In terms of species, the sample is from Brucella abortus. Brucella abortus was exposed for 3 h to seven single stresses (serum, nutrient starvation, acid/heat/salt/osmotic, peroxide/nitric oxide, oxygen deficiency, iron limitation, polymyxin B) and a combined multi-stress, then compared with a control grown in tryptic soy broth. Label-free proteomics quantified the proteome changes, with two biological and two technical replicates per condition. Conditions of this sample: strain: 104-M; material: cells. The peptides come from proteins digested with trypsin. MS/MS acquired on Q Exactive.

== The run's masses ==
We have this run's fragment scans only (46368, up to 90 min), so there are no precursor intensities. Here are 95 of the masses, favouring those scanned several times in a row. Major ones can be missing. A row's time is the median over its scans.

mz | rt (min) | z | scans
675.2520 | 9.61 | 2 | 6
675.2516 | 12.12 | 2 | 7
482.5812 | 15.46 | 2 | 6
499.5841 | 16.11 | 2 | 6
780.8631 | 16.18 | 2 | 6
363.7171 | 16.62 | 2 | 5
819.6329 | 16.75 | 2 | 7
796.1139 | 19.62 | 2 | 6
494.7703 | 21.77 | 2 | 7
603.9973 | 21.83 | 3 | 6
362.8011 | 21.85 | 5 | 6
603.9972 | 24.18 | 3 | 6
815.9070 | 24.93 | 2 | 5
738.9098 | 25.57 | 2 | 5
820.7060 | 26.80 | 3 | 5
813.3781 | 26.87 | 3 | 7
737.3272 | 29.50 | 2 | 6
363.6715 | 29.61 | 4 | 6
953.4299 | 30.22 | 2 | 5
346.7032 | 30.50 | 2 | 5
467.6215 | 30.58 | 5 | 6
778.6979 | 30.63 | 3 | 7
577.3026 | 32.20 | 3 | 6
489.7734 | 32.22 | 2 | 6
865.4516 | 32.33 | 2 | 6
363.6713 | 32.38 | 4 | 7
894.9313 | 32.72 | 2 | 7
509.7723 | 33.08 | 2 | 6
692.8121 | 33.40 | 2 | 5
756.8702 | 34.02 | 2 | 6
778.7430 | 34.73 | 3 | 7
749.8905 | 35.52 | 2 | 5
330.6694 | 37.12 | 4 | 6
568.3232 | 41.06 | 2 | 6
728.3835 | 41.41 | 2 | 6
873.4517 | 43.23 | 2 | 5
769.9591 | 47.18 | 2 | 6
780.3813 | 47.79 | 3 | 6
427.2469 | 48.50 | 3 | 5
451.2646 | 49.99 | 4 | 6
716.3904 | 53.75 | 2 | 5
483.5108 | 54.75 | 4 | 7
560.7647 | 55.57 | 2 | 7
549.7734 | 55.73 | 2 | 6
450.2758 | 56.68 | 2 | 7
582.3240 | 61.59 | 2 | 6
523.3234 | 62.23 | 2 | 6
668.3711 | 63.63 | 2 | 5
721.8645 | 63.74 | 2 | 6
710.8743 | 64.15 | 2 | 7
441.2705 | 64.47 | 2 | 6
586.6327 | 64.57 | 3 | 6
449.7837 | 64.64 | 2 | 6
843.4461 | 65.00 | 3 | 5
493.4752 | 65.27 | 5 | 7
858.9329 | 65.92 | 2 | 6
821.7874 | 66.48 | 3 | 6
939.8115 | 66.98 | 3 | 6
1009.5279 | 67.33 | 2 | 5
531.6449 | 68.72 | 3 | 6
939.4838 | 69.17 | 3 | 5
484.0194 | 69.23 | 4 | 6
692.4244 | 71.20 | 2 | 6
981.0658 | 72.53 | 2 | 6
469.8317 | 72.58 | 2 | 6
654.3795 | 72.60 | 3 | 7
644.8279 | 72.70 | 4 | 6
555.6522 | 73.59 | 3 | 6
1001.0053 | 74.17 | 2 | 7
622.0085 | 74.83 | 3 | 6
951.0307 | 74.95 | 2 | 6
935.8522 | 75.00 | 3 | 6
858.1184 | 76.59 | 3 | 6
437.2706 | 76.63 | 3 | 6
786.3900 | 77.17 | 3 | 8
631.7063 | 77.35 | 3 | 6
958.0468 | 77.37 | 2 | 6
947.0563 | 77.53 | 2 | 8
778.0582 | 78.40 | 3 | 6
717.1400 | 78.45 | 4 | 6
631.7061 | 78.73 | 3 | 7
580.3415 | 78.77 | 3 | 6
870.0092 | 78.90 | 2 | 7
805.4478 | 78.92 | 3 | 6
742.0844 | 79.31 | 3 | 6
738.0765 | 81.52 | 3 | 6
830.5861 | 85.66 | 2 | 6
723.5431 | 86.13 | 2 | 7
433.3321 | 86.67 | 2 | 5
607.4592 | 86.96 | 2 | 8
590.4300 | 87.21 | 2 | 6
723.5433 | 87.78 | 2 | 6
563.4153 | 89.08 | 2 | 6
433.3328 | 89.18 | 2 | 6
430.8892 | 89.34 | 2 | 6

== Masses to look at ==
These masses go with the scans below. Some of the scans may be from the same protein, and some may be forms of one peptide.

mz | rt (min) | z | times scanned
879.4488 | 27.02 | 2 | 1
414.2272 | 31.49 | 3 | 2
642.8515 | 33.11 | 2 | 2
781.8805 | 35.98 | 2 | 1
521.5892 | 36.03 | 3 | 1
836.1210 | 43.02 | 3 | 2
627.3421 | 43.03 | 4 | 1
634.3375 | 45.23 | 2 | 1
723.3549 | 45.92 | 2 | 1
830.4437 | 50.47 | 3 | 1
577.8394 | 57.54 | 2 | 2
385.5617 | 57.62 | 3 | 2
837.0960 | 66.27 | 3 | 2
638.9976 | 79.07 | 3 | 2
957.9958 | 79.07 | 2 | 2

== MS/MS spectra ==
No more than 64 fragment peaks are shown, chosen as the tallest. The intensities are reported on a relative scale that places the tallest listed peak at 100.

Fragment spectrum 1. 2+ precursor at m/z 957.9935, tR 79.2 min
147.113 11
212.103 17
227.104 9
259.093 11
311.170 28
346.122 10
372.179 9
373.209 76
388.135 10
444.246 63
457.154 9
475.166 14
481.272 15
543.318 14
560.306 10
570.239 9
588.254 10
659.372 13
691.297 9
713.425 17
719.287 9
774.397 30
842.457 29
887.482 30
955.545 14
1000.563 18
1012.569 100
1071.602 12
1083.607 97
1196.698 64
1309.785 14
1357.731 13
Peak labels: 147.113 (y1); 373.209 (y3); 444.246 (y4); 543.318 (y5); 713.425 (y7); 842.457 (y8); 955.545 (y9); 1012.569 (y10); 1083.607 (y11); 1196.698 (y12); 1309.785 (y13); 719.287 (b6); 691.297 (a6); 227.104 (int. PE); 259.093 (int. EE); 346.122 (int. SEE); 372.179 (int. EEL); 388.135 (int. EEE); 475.166 (int. SEEE)
Shortlist:
- MSEEELLAGIEGLVAPEK	0.99
Protein: DNA-directed RNA polymerase subunit omega (rpoZ, Q57E91)
Likely co-fragmented peptide: AYPNVAVLAGNVATTAGTQALIDVGADAVK (3+, m/z 957.52): 560.306 (y6); 659.372 (y7); 774.397 (y8); 887.482 (y9); 1000.563 (y10); 1071.602 (y11); 1357.731 (y14)

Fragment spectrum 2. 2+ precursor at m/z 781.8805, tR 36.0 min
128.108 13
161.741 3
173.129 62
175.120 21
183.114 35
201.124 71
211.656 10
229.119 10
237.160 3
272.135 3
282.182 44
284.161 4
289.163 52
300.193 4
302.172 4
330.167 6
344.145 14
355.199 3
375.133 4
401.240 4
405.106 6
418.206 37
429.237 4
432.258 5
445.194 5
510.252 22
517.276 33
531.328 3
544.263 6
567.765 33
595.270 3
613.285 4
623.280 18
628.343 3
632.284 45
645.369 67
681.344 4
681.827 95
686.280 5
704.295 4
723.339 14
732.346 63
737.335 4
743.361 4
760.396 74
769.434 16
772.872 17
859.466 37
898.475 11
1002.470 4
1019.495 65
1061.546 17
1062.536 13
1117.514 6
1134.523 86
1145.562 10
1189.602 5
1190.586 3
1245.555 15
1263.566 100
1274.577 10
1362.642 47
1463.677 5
Peak labels: 175.120 (y1); 289.163 (y2); 418.206 (y3); 517.276 (y4); 645.369 (y5); 760.396 (y6); 859.466 (y7); 1019.495 (y8); 510.252 (y8++); 1134.523 (y9); 567.765 (y9++); 1263.566 (y10); 632.284 (y10++); 1362.642 (y11); 681.827 (y11++); 1463.677 (y12); 732.346 (y12++); 201.124 (b2); 300.193 (b3); 429.237 (b4); 544.263 (b5); 704.295 (b6); 1145.562 (b10); 272.135 (y2-NH3); 628.343 (y5-NH3); 1002.470 (y8-NH3); 1245.555 (y10-H2O); 623.280 (y10-H2O++); 723.339 (y12-H2O++); 183.114 (b2-H2O); 282.182 (b3-H2O); 686.280 (b6-H2O); 173.129 (a2); 401.240 (a4); 772.872 (precursor-H2O++); 229.119 (int. VE); 330.167 (int. TVE); 344.145 (int. VED); 375.133 (int. DC[+57.0215]V); 405.106 (int. EDC[+57.0215]); 445.194 (int. TVED)
Shortlist:
- VTVEDC[+57.0215]VDKVENR	0.99
Protein: DNA-directed RNA polymerase subunit omega (rpoZ, Q57E91)
Likely co-fragmented peptide: SLTAQYEHTVGVTR (2+, m/z 781.40): 302.172 (b3); 432.258 (y4); 531.328 (y5); 769.434 (y7); 898.475 (y8); 1061.546 (y9); 1189.602 (y10)

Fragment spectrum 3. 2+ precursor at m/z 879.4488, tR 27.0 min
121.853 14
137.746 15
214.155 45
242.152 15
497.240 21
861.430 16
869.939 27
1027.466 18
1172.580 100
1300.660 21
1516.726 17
Peak labels: 1172.580 (y10); 1300.660 (y12); 242.152 (b2); 497.240 (b5-NH3); 214.155 (a2); 869.939 (precursor-H2O++)
Shortlist:
- QISQGAPITVDRDNDK via the M+1 peak	0.60
Protein: DNA-directed RNA polymerase subunit omega (rpoZ, Q57E91), if the peptide is right

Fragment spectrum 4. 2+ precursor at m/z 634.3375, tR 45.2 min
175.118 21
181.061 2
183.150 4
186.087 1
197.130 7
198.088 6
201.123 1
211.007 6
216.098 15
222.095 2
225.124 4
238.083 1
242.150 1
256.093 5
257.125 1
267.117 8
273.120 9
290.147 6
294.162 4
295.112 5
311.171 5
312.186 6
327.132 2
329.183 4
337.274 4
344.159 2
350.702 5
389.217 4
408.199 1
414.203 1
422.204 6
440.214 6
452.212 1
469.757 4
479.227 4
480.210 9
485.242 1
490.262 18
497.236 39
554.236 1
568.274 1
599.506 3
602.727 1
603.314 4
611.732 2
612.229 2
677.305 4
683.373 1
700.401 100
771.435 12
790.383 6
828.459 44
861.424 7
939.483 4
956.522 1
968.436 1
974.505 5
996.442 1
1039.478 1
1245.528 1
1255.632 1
Peak labels: 175.118 (y1); 290.147 (y2); 389.217 (y3); 490.262 (y4); 700.401 (y6); 350.702 (y6++); 771.435 (y7); 828.459 (y8); 956.522 (y9); 225.124 (b2); 440.214 (b4); 497.236 (b5); 568.274 (b6); 273.120 (y2-NH3); 683.373 (y6-NH3); 939.483 (y9-NH3); 469.757 (y9-H2O++); 422.204 (b4-H2O); 479.227 (b5-H2O); 480.210 (b5-NH3); 197.130 (a2); 186.087 (int. QG); 198.088 (int. SQ-H2O); 201.123 (int. IS); 216.098 (int. SQ); 257.125 (int. QGA); 311.171 (int. ISQ-H2O); 329.183 (int. ISQ); 344.159 (int. SQGA)
Shortlist:
- [-17.0265]-QISQGAPITVDR	0.99
Protein: DNA-directed RNA polymerase subunit omega (rpoZ, Q57E91)

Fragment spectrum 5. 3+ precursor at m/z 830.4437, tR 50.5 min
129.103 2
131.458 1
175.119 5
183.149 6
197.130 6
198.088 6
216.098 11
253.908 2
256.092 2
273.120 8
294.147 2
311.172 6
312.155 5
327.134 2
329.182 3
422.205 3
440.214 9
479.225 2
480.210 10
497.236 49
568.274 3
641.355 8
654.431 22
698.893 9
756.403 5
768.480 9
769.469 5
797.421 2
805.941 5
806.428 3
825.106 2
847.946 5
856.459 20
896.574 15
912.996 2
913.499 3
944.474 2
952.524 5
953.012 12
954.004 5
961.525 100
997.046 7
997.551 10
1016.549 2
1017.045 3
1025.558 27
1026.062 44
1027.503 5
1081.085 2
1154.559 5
Compared with scan 4, the neutral mass is about 1221.65 Da heavier. Shared peaks include scan 4's b4, b5, b6 and y1. Moved by the same mass, divided by the ion's charge: scan 4's y6++ to 961.525 (y17++ here).
Peak labels: 175.119 (y1); 654.431 (y6); 768.480 (y7); 896.574 (y8); 698.893 (y12++); 756.403 (y13++); 805.941 (y14++); 856.459 (y15++); 912.996 (y16++); 961.525 (y17++); 997.046 (y18++); 1025.558 (y19++); 312.155 (b3); 440.214 (b4); 497.236 (b5); 568.274 (b6); 797.421 (y14-NH3++); 847.946 (y15-NH3++); 952.524 (y17-H2O++); 953.012 (y17-NH3++); 1016.549 (y19-H2O++); 1017.045 (y19-NH3++); 1081.085 (y20-NH3++); 294.147 (b3-H2O); 422.205 (b4-H2O); 479.225 (b5-H2O); 480.210 (b5-NH3); 197.130 (a2); 198.088 (int. SQ-H2O); 216.098 (int. SQ); 273.120 (int. SQG); 311.172 (int. NPV); 329.182 (int. ISQ); 913.499 (y16++ isotope); 997.551 (y18++ isotope); 1026.062 (y19++ isotope)
Shortlist:
- [-17.0265]-QISQGAPITVDRDNDKNPVVALR	0.99
Protein: DNA-directed RNA polymerase subunit omega (rpoZ, Q57E91)

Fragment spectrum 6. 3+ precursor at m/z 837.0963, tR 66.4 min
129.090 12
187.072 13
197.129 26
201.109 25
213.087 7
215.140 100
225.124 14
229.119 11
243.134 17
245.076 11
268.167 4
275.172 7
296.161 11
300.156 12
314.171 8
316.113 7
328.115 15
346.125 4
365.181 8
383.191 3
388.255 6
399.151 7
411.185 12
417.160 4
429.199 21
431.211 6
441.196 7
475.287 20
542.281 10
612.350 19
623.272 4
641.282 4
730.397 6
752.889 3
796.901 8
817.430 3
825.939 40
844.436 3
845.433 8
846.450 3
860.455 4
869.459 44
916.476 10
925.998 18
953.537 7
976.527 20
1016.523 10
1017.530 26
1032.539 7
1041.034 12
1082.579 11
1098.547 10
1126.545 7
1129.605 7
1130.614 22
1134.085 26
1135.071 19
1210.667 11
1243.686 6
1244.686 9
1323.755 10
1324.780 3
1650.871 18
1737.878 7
Peak labels: 275.172 (y2); 388.255 (y3); 475.287 (y4); 612.350 (y5); 953.537 (y8); 1082.579 (y9); 1210.667 (y10); 1323.755 (y11); 1650.871 (y14); 825.939 (y14++); 1737.878 (y15); 869.459 (y15++); 925.998 (y16++); 976.527 (y17++); 1041.034 (y18++); 1098.547 (y19++); 1134.085 (y20++); 243.134 (b2); 314.171 (b3); 429.199 (b4); 817.430 (y14-NH3++); 860.455 (y15-H2O++); 1032.539 (y18-NH3++); 225.124 (b2-H2O); 296.161 (b3-H2O); 411.185 (b4-H2O); 641.282 (b6-H2O); 215.140 (a2); 187.072 (int. AD); 213.087 (int. PD); 229.119 (int. DL); 245.076 (int. DE); 300.156 (int. IAD); 316.113 (int. ADE); 328.115 (int. PDD); 346.125 (int. DET); 417.160 (int. ADET); 431.211 (int. ETLS); 441.196 (int. PDDL)
Shortlist:
- EIADETLSPDDLKEDLIHSLQK	0.99
Protein: DNA-directed RNA polymerase subunit omega (rpoZ, Q57E91)

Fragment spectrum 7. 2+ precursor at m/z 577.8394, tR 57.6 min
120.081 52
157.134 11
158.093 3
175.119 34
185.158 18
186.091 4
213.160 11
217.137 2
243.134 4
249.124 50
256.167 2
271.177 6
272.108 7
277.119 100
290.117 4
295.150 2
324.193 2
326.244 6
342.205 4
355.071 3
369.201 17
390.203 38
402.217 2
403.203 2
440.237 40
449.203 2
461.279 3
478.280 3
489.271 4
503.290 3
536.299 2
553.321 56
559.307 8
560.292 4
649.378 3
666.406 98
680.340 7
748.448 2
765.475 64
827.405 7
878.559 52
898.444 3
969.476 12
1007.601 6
Peak labels: 175.119 (y1); 369.201 (y3); 440.237 (y4); 553.321 (y5); 666.406 (y6); 765.475 (y7); 878.559 (y8); 1007.601 (y9); 277.119 (b2); 390.203 (b3); 489.271 (b4); 158.093 (y1-NH3); 295.150 (y2-NH3); 536.299 (y5-NH3); 649.378 (y6-NH3); 748.448 (y7-NH3); 249.124 (a2); 461.279 (a4); 213.160 (int. LV); 243.134 (int. EL); 324.193 (int. ELV-H2O); 326.244 (int. LVL); 342.205 (int. ELV); 120.081 (Imm-F)
Shortlist:
- FELVLLAGHR	0.99
Protein: DNA-directed RNA polymerase subunit omega (rpoZ, Q57E91)

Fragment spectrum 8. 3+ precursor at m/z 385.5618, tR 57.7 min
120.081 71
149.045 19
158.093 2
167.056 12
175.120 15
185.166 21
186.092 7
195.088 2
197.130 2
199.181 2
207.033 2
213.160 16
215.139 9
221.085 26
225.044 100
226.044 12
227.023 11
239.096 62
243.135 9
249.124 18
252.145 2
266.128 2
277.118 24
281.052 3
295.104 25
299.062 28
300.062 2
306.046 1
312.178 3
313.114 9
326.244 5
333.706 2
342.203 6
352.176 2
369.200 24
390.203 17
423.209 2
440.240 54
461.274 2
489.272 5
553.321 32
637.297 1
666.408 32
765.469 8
The same neutral mass as scan 7, at another charge and at about the same time. Shared peaks include that scan's b3, b4, y1, y3, y4, y5, y6 and y7.
Peak labels: 175.120 (y1); 312.178 (y2); 369.200 (y3); 440.240 (y4); 553.321 (y5); 666.408 (y6); 333.706 (y6++); 765.469 (y7); 277.118 (b2); 390.203 (b3); 489.272 (b4); 158.093 (y1-NH3); 352.176 (y3-NH3); 423.209 (y4-NH3); 249.124 (a2); 461.274 (a4); 185.166 (int. LV-CO); 195.088 (int. GH); 213.160 (int. LV); 215.139 (int. EL-CO); 243.135 (int. EL); 266.128 (int. AGH); 326.244 (int. LVL); 342.203 (int. ELV); 120.081 (Imm-F)
Shortlist:
- FELVLLAGHR	0.99
Protein: DNA-directed RNA polymerase subunit omega (rpoZ, Q57E91)

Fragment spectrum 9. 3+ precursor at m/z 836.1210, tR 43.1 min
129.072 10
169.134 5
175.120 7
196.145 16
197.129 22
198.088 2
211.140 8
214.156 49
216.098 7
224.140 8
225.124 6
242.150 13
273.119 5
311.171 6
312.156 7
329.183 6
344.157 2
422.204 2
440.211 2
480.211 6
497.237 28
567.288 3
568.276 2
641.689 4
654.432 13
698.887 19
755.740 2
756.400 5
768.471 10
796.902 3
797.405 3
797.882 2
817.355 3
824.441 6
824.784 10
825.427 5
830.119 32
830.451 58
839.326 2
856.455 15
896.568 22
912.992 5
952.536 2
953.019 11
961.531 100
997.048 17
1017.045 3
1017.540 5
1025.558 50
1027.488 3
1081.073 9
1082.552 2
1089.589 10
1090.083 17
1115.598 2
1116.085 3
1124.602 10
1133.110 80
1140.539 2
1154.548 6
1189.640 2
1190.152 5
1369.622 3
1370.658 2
Compared with scan 5, this peptide measures about 17.03 Da heavier. Recurring here: scan 5's y8, y12++, y13++, y15++, y16++, y17++, y18++ and y19++. Shifted by that mass: that scan's b3 to 329.183.
Peak labels: 175.120 (y1); 654.432 (y6); 768.471 (y7); 896.568 (y8); 698.887 (y12++); 756.400 (y13++); 856.455 (y15++); 912.992 (y16++); 961.531 (y17++); 997.048 (y18++); 1025.558 (y19++); 1089.589 (y20++); 1133.110 (y21++); 755.740 (y21+++); 1189.640 (y22++); 242.150 (b2); 329.183 (b3); 953.019 (y17-NH3++); 1017.045 (y19-NH3++); 1081.073 (y20-NH3++); 1124.602 (y21-NH3++); 224.140 (b2-H2O); 225.124 (b2-NH3); 311.171 (b3-H2O); 312.156 (b3-NH3); 440.211 (b4-NH3); 497.237 (b5-NH3); 567.288 (b6-H2O); 568.276 (b6-NH3); 214.156 (a2); 830.119 (precursor-H2O+++); 830.451 (precursor-NH3+++); 169.134 (int. PV-CO); 197.129 (int. PV); 198.088 (int. SQ-H2O); 216.098 (int. SQ); 273.119 (int. SQG); 344.157 (int. SQGA); 1017.540 (y19-NH3++ isotope); 1090.083 (y20++ isotope)
Shortlist:
- QISQGAPITVDRDNDKNPVVALR	0.99
Protein: DNA-directed RNA polymerase subunit omega (rpoZ, Q57E91)

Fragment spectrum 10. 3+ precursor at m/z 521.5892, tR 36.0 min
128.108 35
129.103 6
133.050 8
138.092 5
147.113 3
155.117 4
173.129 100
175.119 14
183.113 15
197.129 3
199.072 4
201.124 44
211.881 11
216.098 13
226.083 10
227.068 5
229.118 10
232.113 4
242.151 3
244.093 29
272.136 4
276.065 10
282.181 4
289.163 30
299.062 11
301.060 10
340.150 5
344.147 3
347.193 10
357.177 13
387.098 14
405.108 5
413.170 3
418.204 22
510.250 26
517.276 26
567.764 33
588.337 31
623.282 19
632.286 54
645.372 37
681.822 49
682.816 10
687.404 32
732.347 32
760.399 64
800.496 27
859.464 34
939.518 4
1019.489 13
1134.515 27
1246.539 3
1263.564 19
The same neutral mass as scan 2, in a different charge state and at about the same time. Recurring here: scan 2's y8, y8++, y9, y9++, y10, y10++, y11++ and y12++.
Peak labels: 175.119 (y1); 289.163 (y2); 418.204 (y3); 517.276 (y4); 645.372 (y5); 760.399 (y6); 859.464 (y7); 1019.489 (y8); 510.250 (y8++); 1134.515 (y9); 567.764 (y9++); 1263.564 (y10); 632.286 (y10++); 681.822 (y11++); 732.347 (y12++); 201.124 (b2); 272.136 (y2-NH3); 1246.539 (y10-NH3); 623.282 (y10-H2O++); 183.113 (b2-H2O); 282.181 (b3-H2O); 173.129 (a2); 229.118 (int. VE); 276.065 (int. DC[+57.0215]); 344.147 (int. VED); 387.098 (int. EDC[+57.0215]-H2O); 405.108 (int. EDC[+57.0215])
Shortlist:
- VTVEDC[+57.0215]VDKVENR	0.99
Protein: DNA-directed RNA polymerase subunit omega (rpoZ, Q57E91)
Likely co-fragmented peptide: NELVAAVAEK (2+, m/z 522.29): 147.113 (y1); 244.093 (b2); 347.193 (y3); 357.177 (b3); 588.337 (y6); 687.404 (y7)

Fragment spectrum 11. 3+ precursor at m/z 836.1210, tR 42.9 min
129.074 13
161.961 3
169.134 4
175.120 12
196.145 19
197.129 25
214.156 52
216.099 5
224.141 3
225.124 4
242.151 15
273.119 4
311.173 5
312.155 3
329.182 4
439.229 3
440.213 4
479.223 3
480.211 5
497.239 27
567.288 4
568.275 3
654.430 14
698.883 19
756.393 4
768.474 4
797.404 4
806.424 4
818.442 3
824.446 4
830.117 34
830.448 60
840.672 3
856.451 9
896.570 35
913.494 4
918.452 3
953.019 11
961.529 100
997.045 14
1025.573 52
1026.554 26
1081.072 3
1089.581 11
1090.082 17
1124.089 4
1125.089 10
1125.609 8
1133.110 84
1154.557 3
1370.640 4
Same precursor as scan 9 and at about the same time. The peaks in common include that scan's y12++, y13++, y15++, y17++, y18++, y19++, y20++ and y21++.
Peak labels: 175.120 (y1); 654.430 (y6); 768.474 (y7); 896.570 (y8); 698.883 (y12++); 756.393 (y13++); 856.451 (y15++); 961.529 (y17++); 997.045 (y18++); 1025.573 (y19++); 1089.581 (y20++); 1133.110 (y21++); 242.151 (b2); 329.182 (b3); 953.019 (y17-NH3++); 1081.072 (y20-NH3++); 1124.089 (y21-H2O++); 224.141 (b2-H2O); 225.124 (b2-NH3); 311.173 (b3-H2O); 312.155 (b3-NH3); 439.229 (b4-H2O); 440.213 (b4-NH3); 497.239 (b5-NH3); 567.288 (b6-H2O); 568.275 (b6-NH3); 918.452 (b17-NH3++); 214.156 (a2); 830.117 (precursor-H2O+++); 830.448 (precursor-NH3+++); 169.134 (int. PV-CO); 197.129 (int. PV); 216.099 (int. SQ); 273.119 (int. SQG); 1090.082 (y20++ isotope)
Shortlist:
- QISQGAPITVDRDNDKNPVVALR	0.99
Protein: DNA-directed RNA polymerase subunit omega (rpoZ, Q57E91)

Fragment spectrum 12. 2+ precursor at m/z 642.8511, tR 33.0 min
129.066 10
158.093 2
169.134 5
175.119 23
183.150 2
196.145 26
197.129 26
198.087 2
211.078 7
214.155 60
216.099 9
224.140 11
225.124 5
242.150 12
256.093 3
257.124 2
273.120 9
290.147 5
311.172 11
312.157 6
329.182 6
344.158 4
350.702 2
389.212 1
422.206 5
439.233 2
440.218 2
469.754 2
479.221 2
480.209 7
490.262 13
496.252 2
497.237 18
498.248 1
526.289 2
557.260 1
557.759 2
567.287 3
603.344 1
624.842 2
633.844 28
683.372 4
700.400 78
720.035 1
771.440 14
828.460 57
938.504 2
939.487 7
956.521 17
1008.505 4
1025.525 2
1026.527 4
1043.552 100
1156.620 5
Against scan 4, this peptide measures about 17.03 Da heavier. The peaks in common include scan 4's y2, y3, y4, y6, y6++, y7, y8 and y9. Moved by the same mass: that scan's b2 to 242.150.
Peak labels: 175.119 (y1); 290.147 (y2); 389.212 (y3); 490.262 (y4); 603.344 (y5); 700.400 (y6); 350.702 (y6++); 771.440 (y7); 828.460 (y8); 956.521 (y9); 1043.552 (y10); 1156.620 (y11); 242.150 (b2); 329.182 (b3); 158.093 (y1-NH3); 273.120 (y2-NH3); 683.372 (y6-NH3); 938.504 (y9-H2O); 939.487 (y9-NH3); 469.754 (y9-H2O++); 1026.527 (y10-NH3); 224.140 (b2-H2O); 225.124 (b2-NH3); 311.172 (b3-H2O); 312.157 (b3-NH3); 439.233 (b4-H2O); 440.218 (b4-NH3); 496.252 (b5-H2O); 497.237 (b5-NH3); 567.287 (b6-H2O); 214.155 (a2); 633.844 (precursor-H2O++); 129.066 (int. GA); 198.087 (int. SQ-H2O); 216.099 (int. SQ); 257.124 (int. QGA); 344.158 (int. SQGA); 526.289 (int. PITVD)
Shortlist:
- QISQGAPITVDR	0.99
Protein: DNA-directed RNA polymerase subunit omega (rpoZ, Q57E91)

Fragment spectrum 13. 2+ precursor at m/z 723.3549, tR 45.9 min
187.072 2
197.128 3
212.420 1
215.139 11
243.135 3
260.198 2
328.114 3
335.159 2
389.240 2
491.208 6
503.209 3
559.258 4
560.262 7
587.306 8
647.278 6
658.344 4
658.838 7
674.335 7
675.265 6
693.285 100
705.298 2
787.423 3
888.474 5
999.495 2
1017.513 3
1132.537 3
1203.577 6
Peak labels: 260.198 (y2); 587.306 (y5); 674.335 (y6); 787.423 (y7); 888.474 (y8); 1017.513 (y9); 1132.537 (y10); 1203.577 (y11); 658.838 (y12++); 243.135 (b2); 999.495 (y9-H2O); 215.139 (a2); 328.114 (int. PDD)
Shortlist:
- EIADETLSPDDLK	0.99
Protein: DNA-directed RNA polymerase subunit omega (rpoZ, Q57E91)

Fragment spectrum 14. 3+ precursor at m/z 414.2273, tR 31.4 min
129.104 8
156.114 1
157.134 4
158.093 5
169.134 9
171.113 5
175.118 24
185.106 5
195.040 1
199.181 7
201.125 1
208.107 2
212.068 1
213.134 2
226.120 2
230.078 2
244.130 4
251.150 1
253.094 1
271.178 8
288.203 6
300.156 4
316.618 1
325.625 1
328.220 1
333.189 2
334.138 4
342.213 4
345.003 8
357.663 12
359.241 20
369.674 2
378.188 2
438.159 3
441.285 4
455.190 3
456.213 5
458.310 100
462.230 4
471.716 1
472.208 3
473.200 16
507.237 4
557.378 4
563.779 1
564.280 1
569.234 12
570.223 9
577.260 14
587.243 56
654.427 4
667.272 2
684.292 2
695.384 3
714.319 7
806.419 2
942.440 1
Peak labels: 175.118 (y1); 288.203 (y2); 359.241 (y3); 458.310 (y4); 557.378 (y5); 654.427 (y6); 230.078 (b2); 473.200 (b4); 587.243 (b5); 684.292 (b6); 158.093 (y1-NH3); 271.178 (y2-NH3); 342.213 (y3-NH3); 441.285 (y4-NH3); 212.068 (b2-H2O); 455.190 (b4-H2O); 569.234 (b5-H2O); 667.272 (b6-NH3); 334.138 (b6-NH3++); 171.113 (int. VA); 244.130 (int. DK)
Shortlist:
- DNDKNPVVALR	0.98
Protein: DNA-directed RNA polymerase subunit omega (rpoZ, Q57E91)
Likely co-fragmented peptide: ILADLHDETGR (3+, m/z 413.88): 333.189 (y3); 462.230 (y4); 577.260 (y5); 714.319 (y6)

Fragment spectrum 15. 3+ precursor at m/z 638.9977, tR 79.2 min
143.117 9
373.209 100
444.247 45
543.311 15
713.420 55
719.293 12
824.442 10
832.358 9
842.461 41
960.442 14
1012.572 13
The same neutral mass as scan 1, in a different charge state and at about the same time. The peaks in common include that scan's b6, y3, y4, y5, y7, y8 and y10.
Peak labels: 373.209 (y3); 444.247 (y4); 543.311 (y5); 713.420 (y7); 842.461 (y8); 1012.572 (y10); 719.293 (b6); 960.442 (b9); 824.442 (y8-H2O)
Shortlist:
- MSEEELLAGIEGLVAPEK	0.90
Protein: DNA-directed RNA polymerase subunit omega (rpoZ, Q57E91)

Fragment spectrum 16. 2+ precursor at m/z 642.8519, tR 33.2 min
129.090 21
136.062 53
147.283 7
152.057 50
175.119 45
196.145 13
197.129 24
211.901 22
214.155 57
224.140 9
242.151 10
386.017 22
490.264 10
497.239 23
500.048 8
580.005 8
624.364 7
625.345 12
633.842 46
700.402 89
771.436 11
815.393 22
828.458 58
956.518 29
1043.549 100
Same precursor as scan 12 and at about the same time. The peaks in common include that scan's b2, y1, y4, y6, y7, y8, y9 and y10.
Peak labels: 175.119 (y1); 490.264 (y4); 700.402 (y6); 771.436 (y7); 828.458 (y8); 956.518 (y9); 1043.549 (y10); 242.151 (b2); 224.140 (b2-H2O); 497.239 (b5-NH3); 214.155 (a2); 633.842 (precursor-H2O++)
Shortlist:
- QISQGAPITVDR	0.99
Protein: DNA-directed RNA polymerase subunit omega (rpoZ, Q57E91)

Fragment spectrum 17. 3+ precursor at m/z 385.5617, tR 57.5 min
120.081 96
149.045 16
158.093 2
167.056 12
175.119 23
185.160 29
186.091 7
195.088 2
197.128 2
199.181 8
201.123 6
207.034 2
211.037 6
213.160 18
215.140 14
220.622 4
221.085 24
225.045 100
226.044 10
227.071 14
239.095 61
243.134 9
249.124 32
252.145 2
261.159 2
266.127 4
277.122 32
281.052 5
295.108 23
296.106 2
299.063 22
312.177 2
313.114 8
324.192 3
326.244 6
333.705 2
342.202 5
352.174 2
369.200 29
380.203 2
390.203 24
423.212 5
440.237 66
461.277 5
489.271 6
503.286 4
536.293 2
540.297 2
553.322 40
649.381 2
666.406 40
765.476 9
The same precursor as scan 8 and at about the same time. Shared peaks include scan 8's y1, y2, y3, y4, y5, y6, y6++ and y7.
Peak labels: 175.119 (y1); 312.177 (y2); 369.200 (y3); 440.237 (y4); 220.622 (y4++); 553.322 (y5); 666.406 (y6); 333.705 (y6++); 765.476 (y7); 277.122 (b2); 390.203 (b3); 489.271 (b4); 158.093 (y1-NH3); 352.174 (y3-NH3); 423.212 (y4-NH3); 536.293 (y5-NH3); 649.381 (y6-NH3); 249.124 (a2); 461.277 (a4); 195.088 (int. GH); 213.160 (int. LV); 215.140 (int. EL-CO); 243.134 (int. EL); 266.127 (int. AGH); 324.192 (int. ELV-H2O); 326.244 (int. LVL); 342.202 (int. ELV); 120.081 (Imm-F)
Shortlist:
- FELVLLAGHR	0.99
Protein: DNA-directed RNA polymerase subunit omega (rpoZ, Q57E91)

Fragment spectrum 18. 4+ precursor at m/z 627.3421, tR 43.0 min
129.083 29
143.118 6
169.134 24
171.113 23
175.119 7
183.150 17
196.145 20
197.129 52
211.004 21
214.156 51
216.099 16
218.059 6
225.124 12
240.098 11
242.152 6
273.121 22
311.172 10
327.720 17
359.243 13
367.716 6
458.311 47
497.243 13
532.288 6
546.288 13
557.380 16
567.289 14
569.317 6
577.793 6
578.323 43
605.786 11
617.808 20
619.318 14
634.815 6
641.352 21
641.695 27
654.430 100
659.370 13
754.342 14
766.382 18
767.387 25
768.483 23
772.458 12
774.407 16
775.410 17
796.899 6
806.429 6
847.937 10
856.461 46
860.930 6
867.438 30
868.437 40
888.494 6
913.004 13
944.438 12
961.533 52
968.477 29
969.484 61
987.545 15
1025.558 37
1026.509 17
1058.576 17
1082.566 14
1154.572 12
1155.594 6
The same neutral mass as scan 9, in a different charge state and at about the same time. The peaks in common include scan 9's b2, y1, y6, y7, y15++, y16++, y17++ and y19++.
Peak labels: 175.119 (y1); 359.243 (y3); 458.311 (y4); 557.380 (y5); 654.430 (y6); 327.720 (y6++); 768.483 (y7); 856.461 (y15++); 913.004 (y16++); 961.533 (y17++); 641.352 (y17+++); 1025.558 (y19++); 242.152 (b2); 847.937 (y15-NH3++); 225.124 (b2-NH3); 311.172 (b3-H2O); 497.243 (b5-NH3); 567.289 (b6-H2O); 796.899 (b15-H2O++); 860.930 (b16-H2O++); 214.156 (a2); 273.121 (int. SQG)
Shortlist:
- QISQGAPITVDRDNDKNPVVALR	0.99
Protein: DNA-directed RNA polymerase subunit omega (rpoZ, Q57E91)

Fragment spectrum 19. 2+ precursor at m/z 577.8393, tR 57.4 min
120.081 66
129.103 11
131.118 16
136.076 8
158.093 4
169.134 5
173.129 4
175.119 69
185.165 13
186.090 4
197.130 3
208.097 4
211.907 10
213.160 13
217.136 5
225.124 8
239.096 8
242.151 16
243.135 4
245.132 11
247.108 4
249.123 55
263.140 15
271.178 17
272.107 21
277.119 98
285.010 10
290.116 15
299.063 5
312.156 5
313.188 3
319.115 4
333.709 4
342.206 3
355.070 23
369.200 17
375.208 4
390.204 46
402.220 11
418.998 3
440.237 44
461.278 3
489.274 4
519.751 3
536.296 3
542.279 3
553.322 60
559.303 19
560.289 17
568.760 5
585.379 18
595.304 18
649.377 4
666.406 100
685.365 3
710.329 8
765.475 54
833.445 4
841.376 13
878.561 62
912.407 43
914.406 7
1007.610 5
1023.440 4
Same precursor as scan 7 and at about the same time. Shared peaks include that scan's y1, y3, y4, y5, y6, y7, y8 and y9.
Peak labels: 175.119 (y1); 369.200 (y3); 440.237 (y4); 553.322 (y5); 666.406 (y6); 333.709 (y6++); 765.475 (y7); 878.561 (y8); 1007.610 (y9); 277.119 (b2); 390.204 (b3); 489.274 (b4); 158.093 (y1-NH3); 536.296 (y5-NH3); 649.377 (y6-NH3); 249.123 (a2); 461.278 (a4); 185.165 (int. LV-CO); 213.160 (int. LV); 225.124 (int. EL-H2O); 242.151 (int. LAG); 243.135 (int. EL); 342.206 (int. ELV); 120.081 (Imm-F)
Shortlist:
- FELVLLAGHR	0.99
Protein: DNA-directed RNA polymerase subunit omega (rpoZ, Q57E91)

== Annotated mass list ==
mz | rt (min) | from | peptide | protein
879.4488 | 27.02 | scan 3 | QISQGAPITVDRDNDK via the M+1 peak (uncertain) | rpoZ, if the peptide is right
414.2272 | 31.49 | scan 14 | DNDKNPVVALR | rpoZ
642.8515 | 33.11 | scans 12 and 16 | QISQGAPITVDR | rpoZ
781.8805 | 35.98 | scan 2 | VTVEDC[+57.0215]VDKVENR | rpoZ
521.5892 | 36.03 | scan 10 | VTVEDC[+57.0215]VDKVENR | rpoZ
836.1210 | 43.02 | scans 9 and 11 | QISQGAPITVDRDNDKNPVVALR | rpoZ
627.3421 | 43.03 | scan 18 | QISQGAPITVDRDNDKNPVVALR | rpoZ
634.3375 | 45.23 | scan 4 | [-17.0265]-QISQGAPITVDR | rpoZ
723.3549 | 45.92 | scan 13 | EIADETLSPDDLK | rpoZ
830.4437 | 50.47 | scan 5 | [-17.0265]-QISQGAPITVDRDNDKNPVVALR | rpoZ
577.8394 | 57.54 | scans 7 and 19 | FELVLLAGHR | rpoZ
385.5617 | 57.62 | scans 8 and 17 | FELVLLAGHR | rpoZ
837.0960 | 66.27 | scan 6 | EIADETLSPDDLKEDLIHSLQK | rpoZ
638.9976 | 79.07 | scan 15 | MSEEELLAGIEGLVAPEK | rpoZ
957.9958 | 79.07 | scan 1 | MSEEELLAGIEGLVAPEK | rpoZ

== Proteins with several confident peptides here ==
- Scans 1, 2, 4, 5, 6, 7, 8, 9, 10, 11, 12, 13, 14, 15, 16, 17, 18 and 19: 8 peptides of DNA-directed RNA polymerase subunit omega (rpoZ, Q57E91). These scans cover residues 4-26, 29-73 and 112-129 of its 133 residues. Scan 3 may belong here too.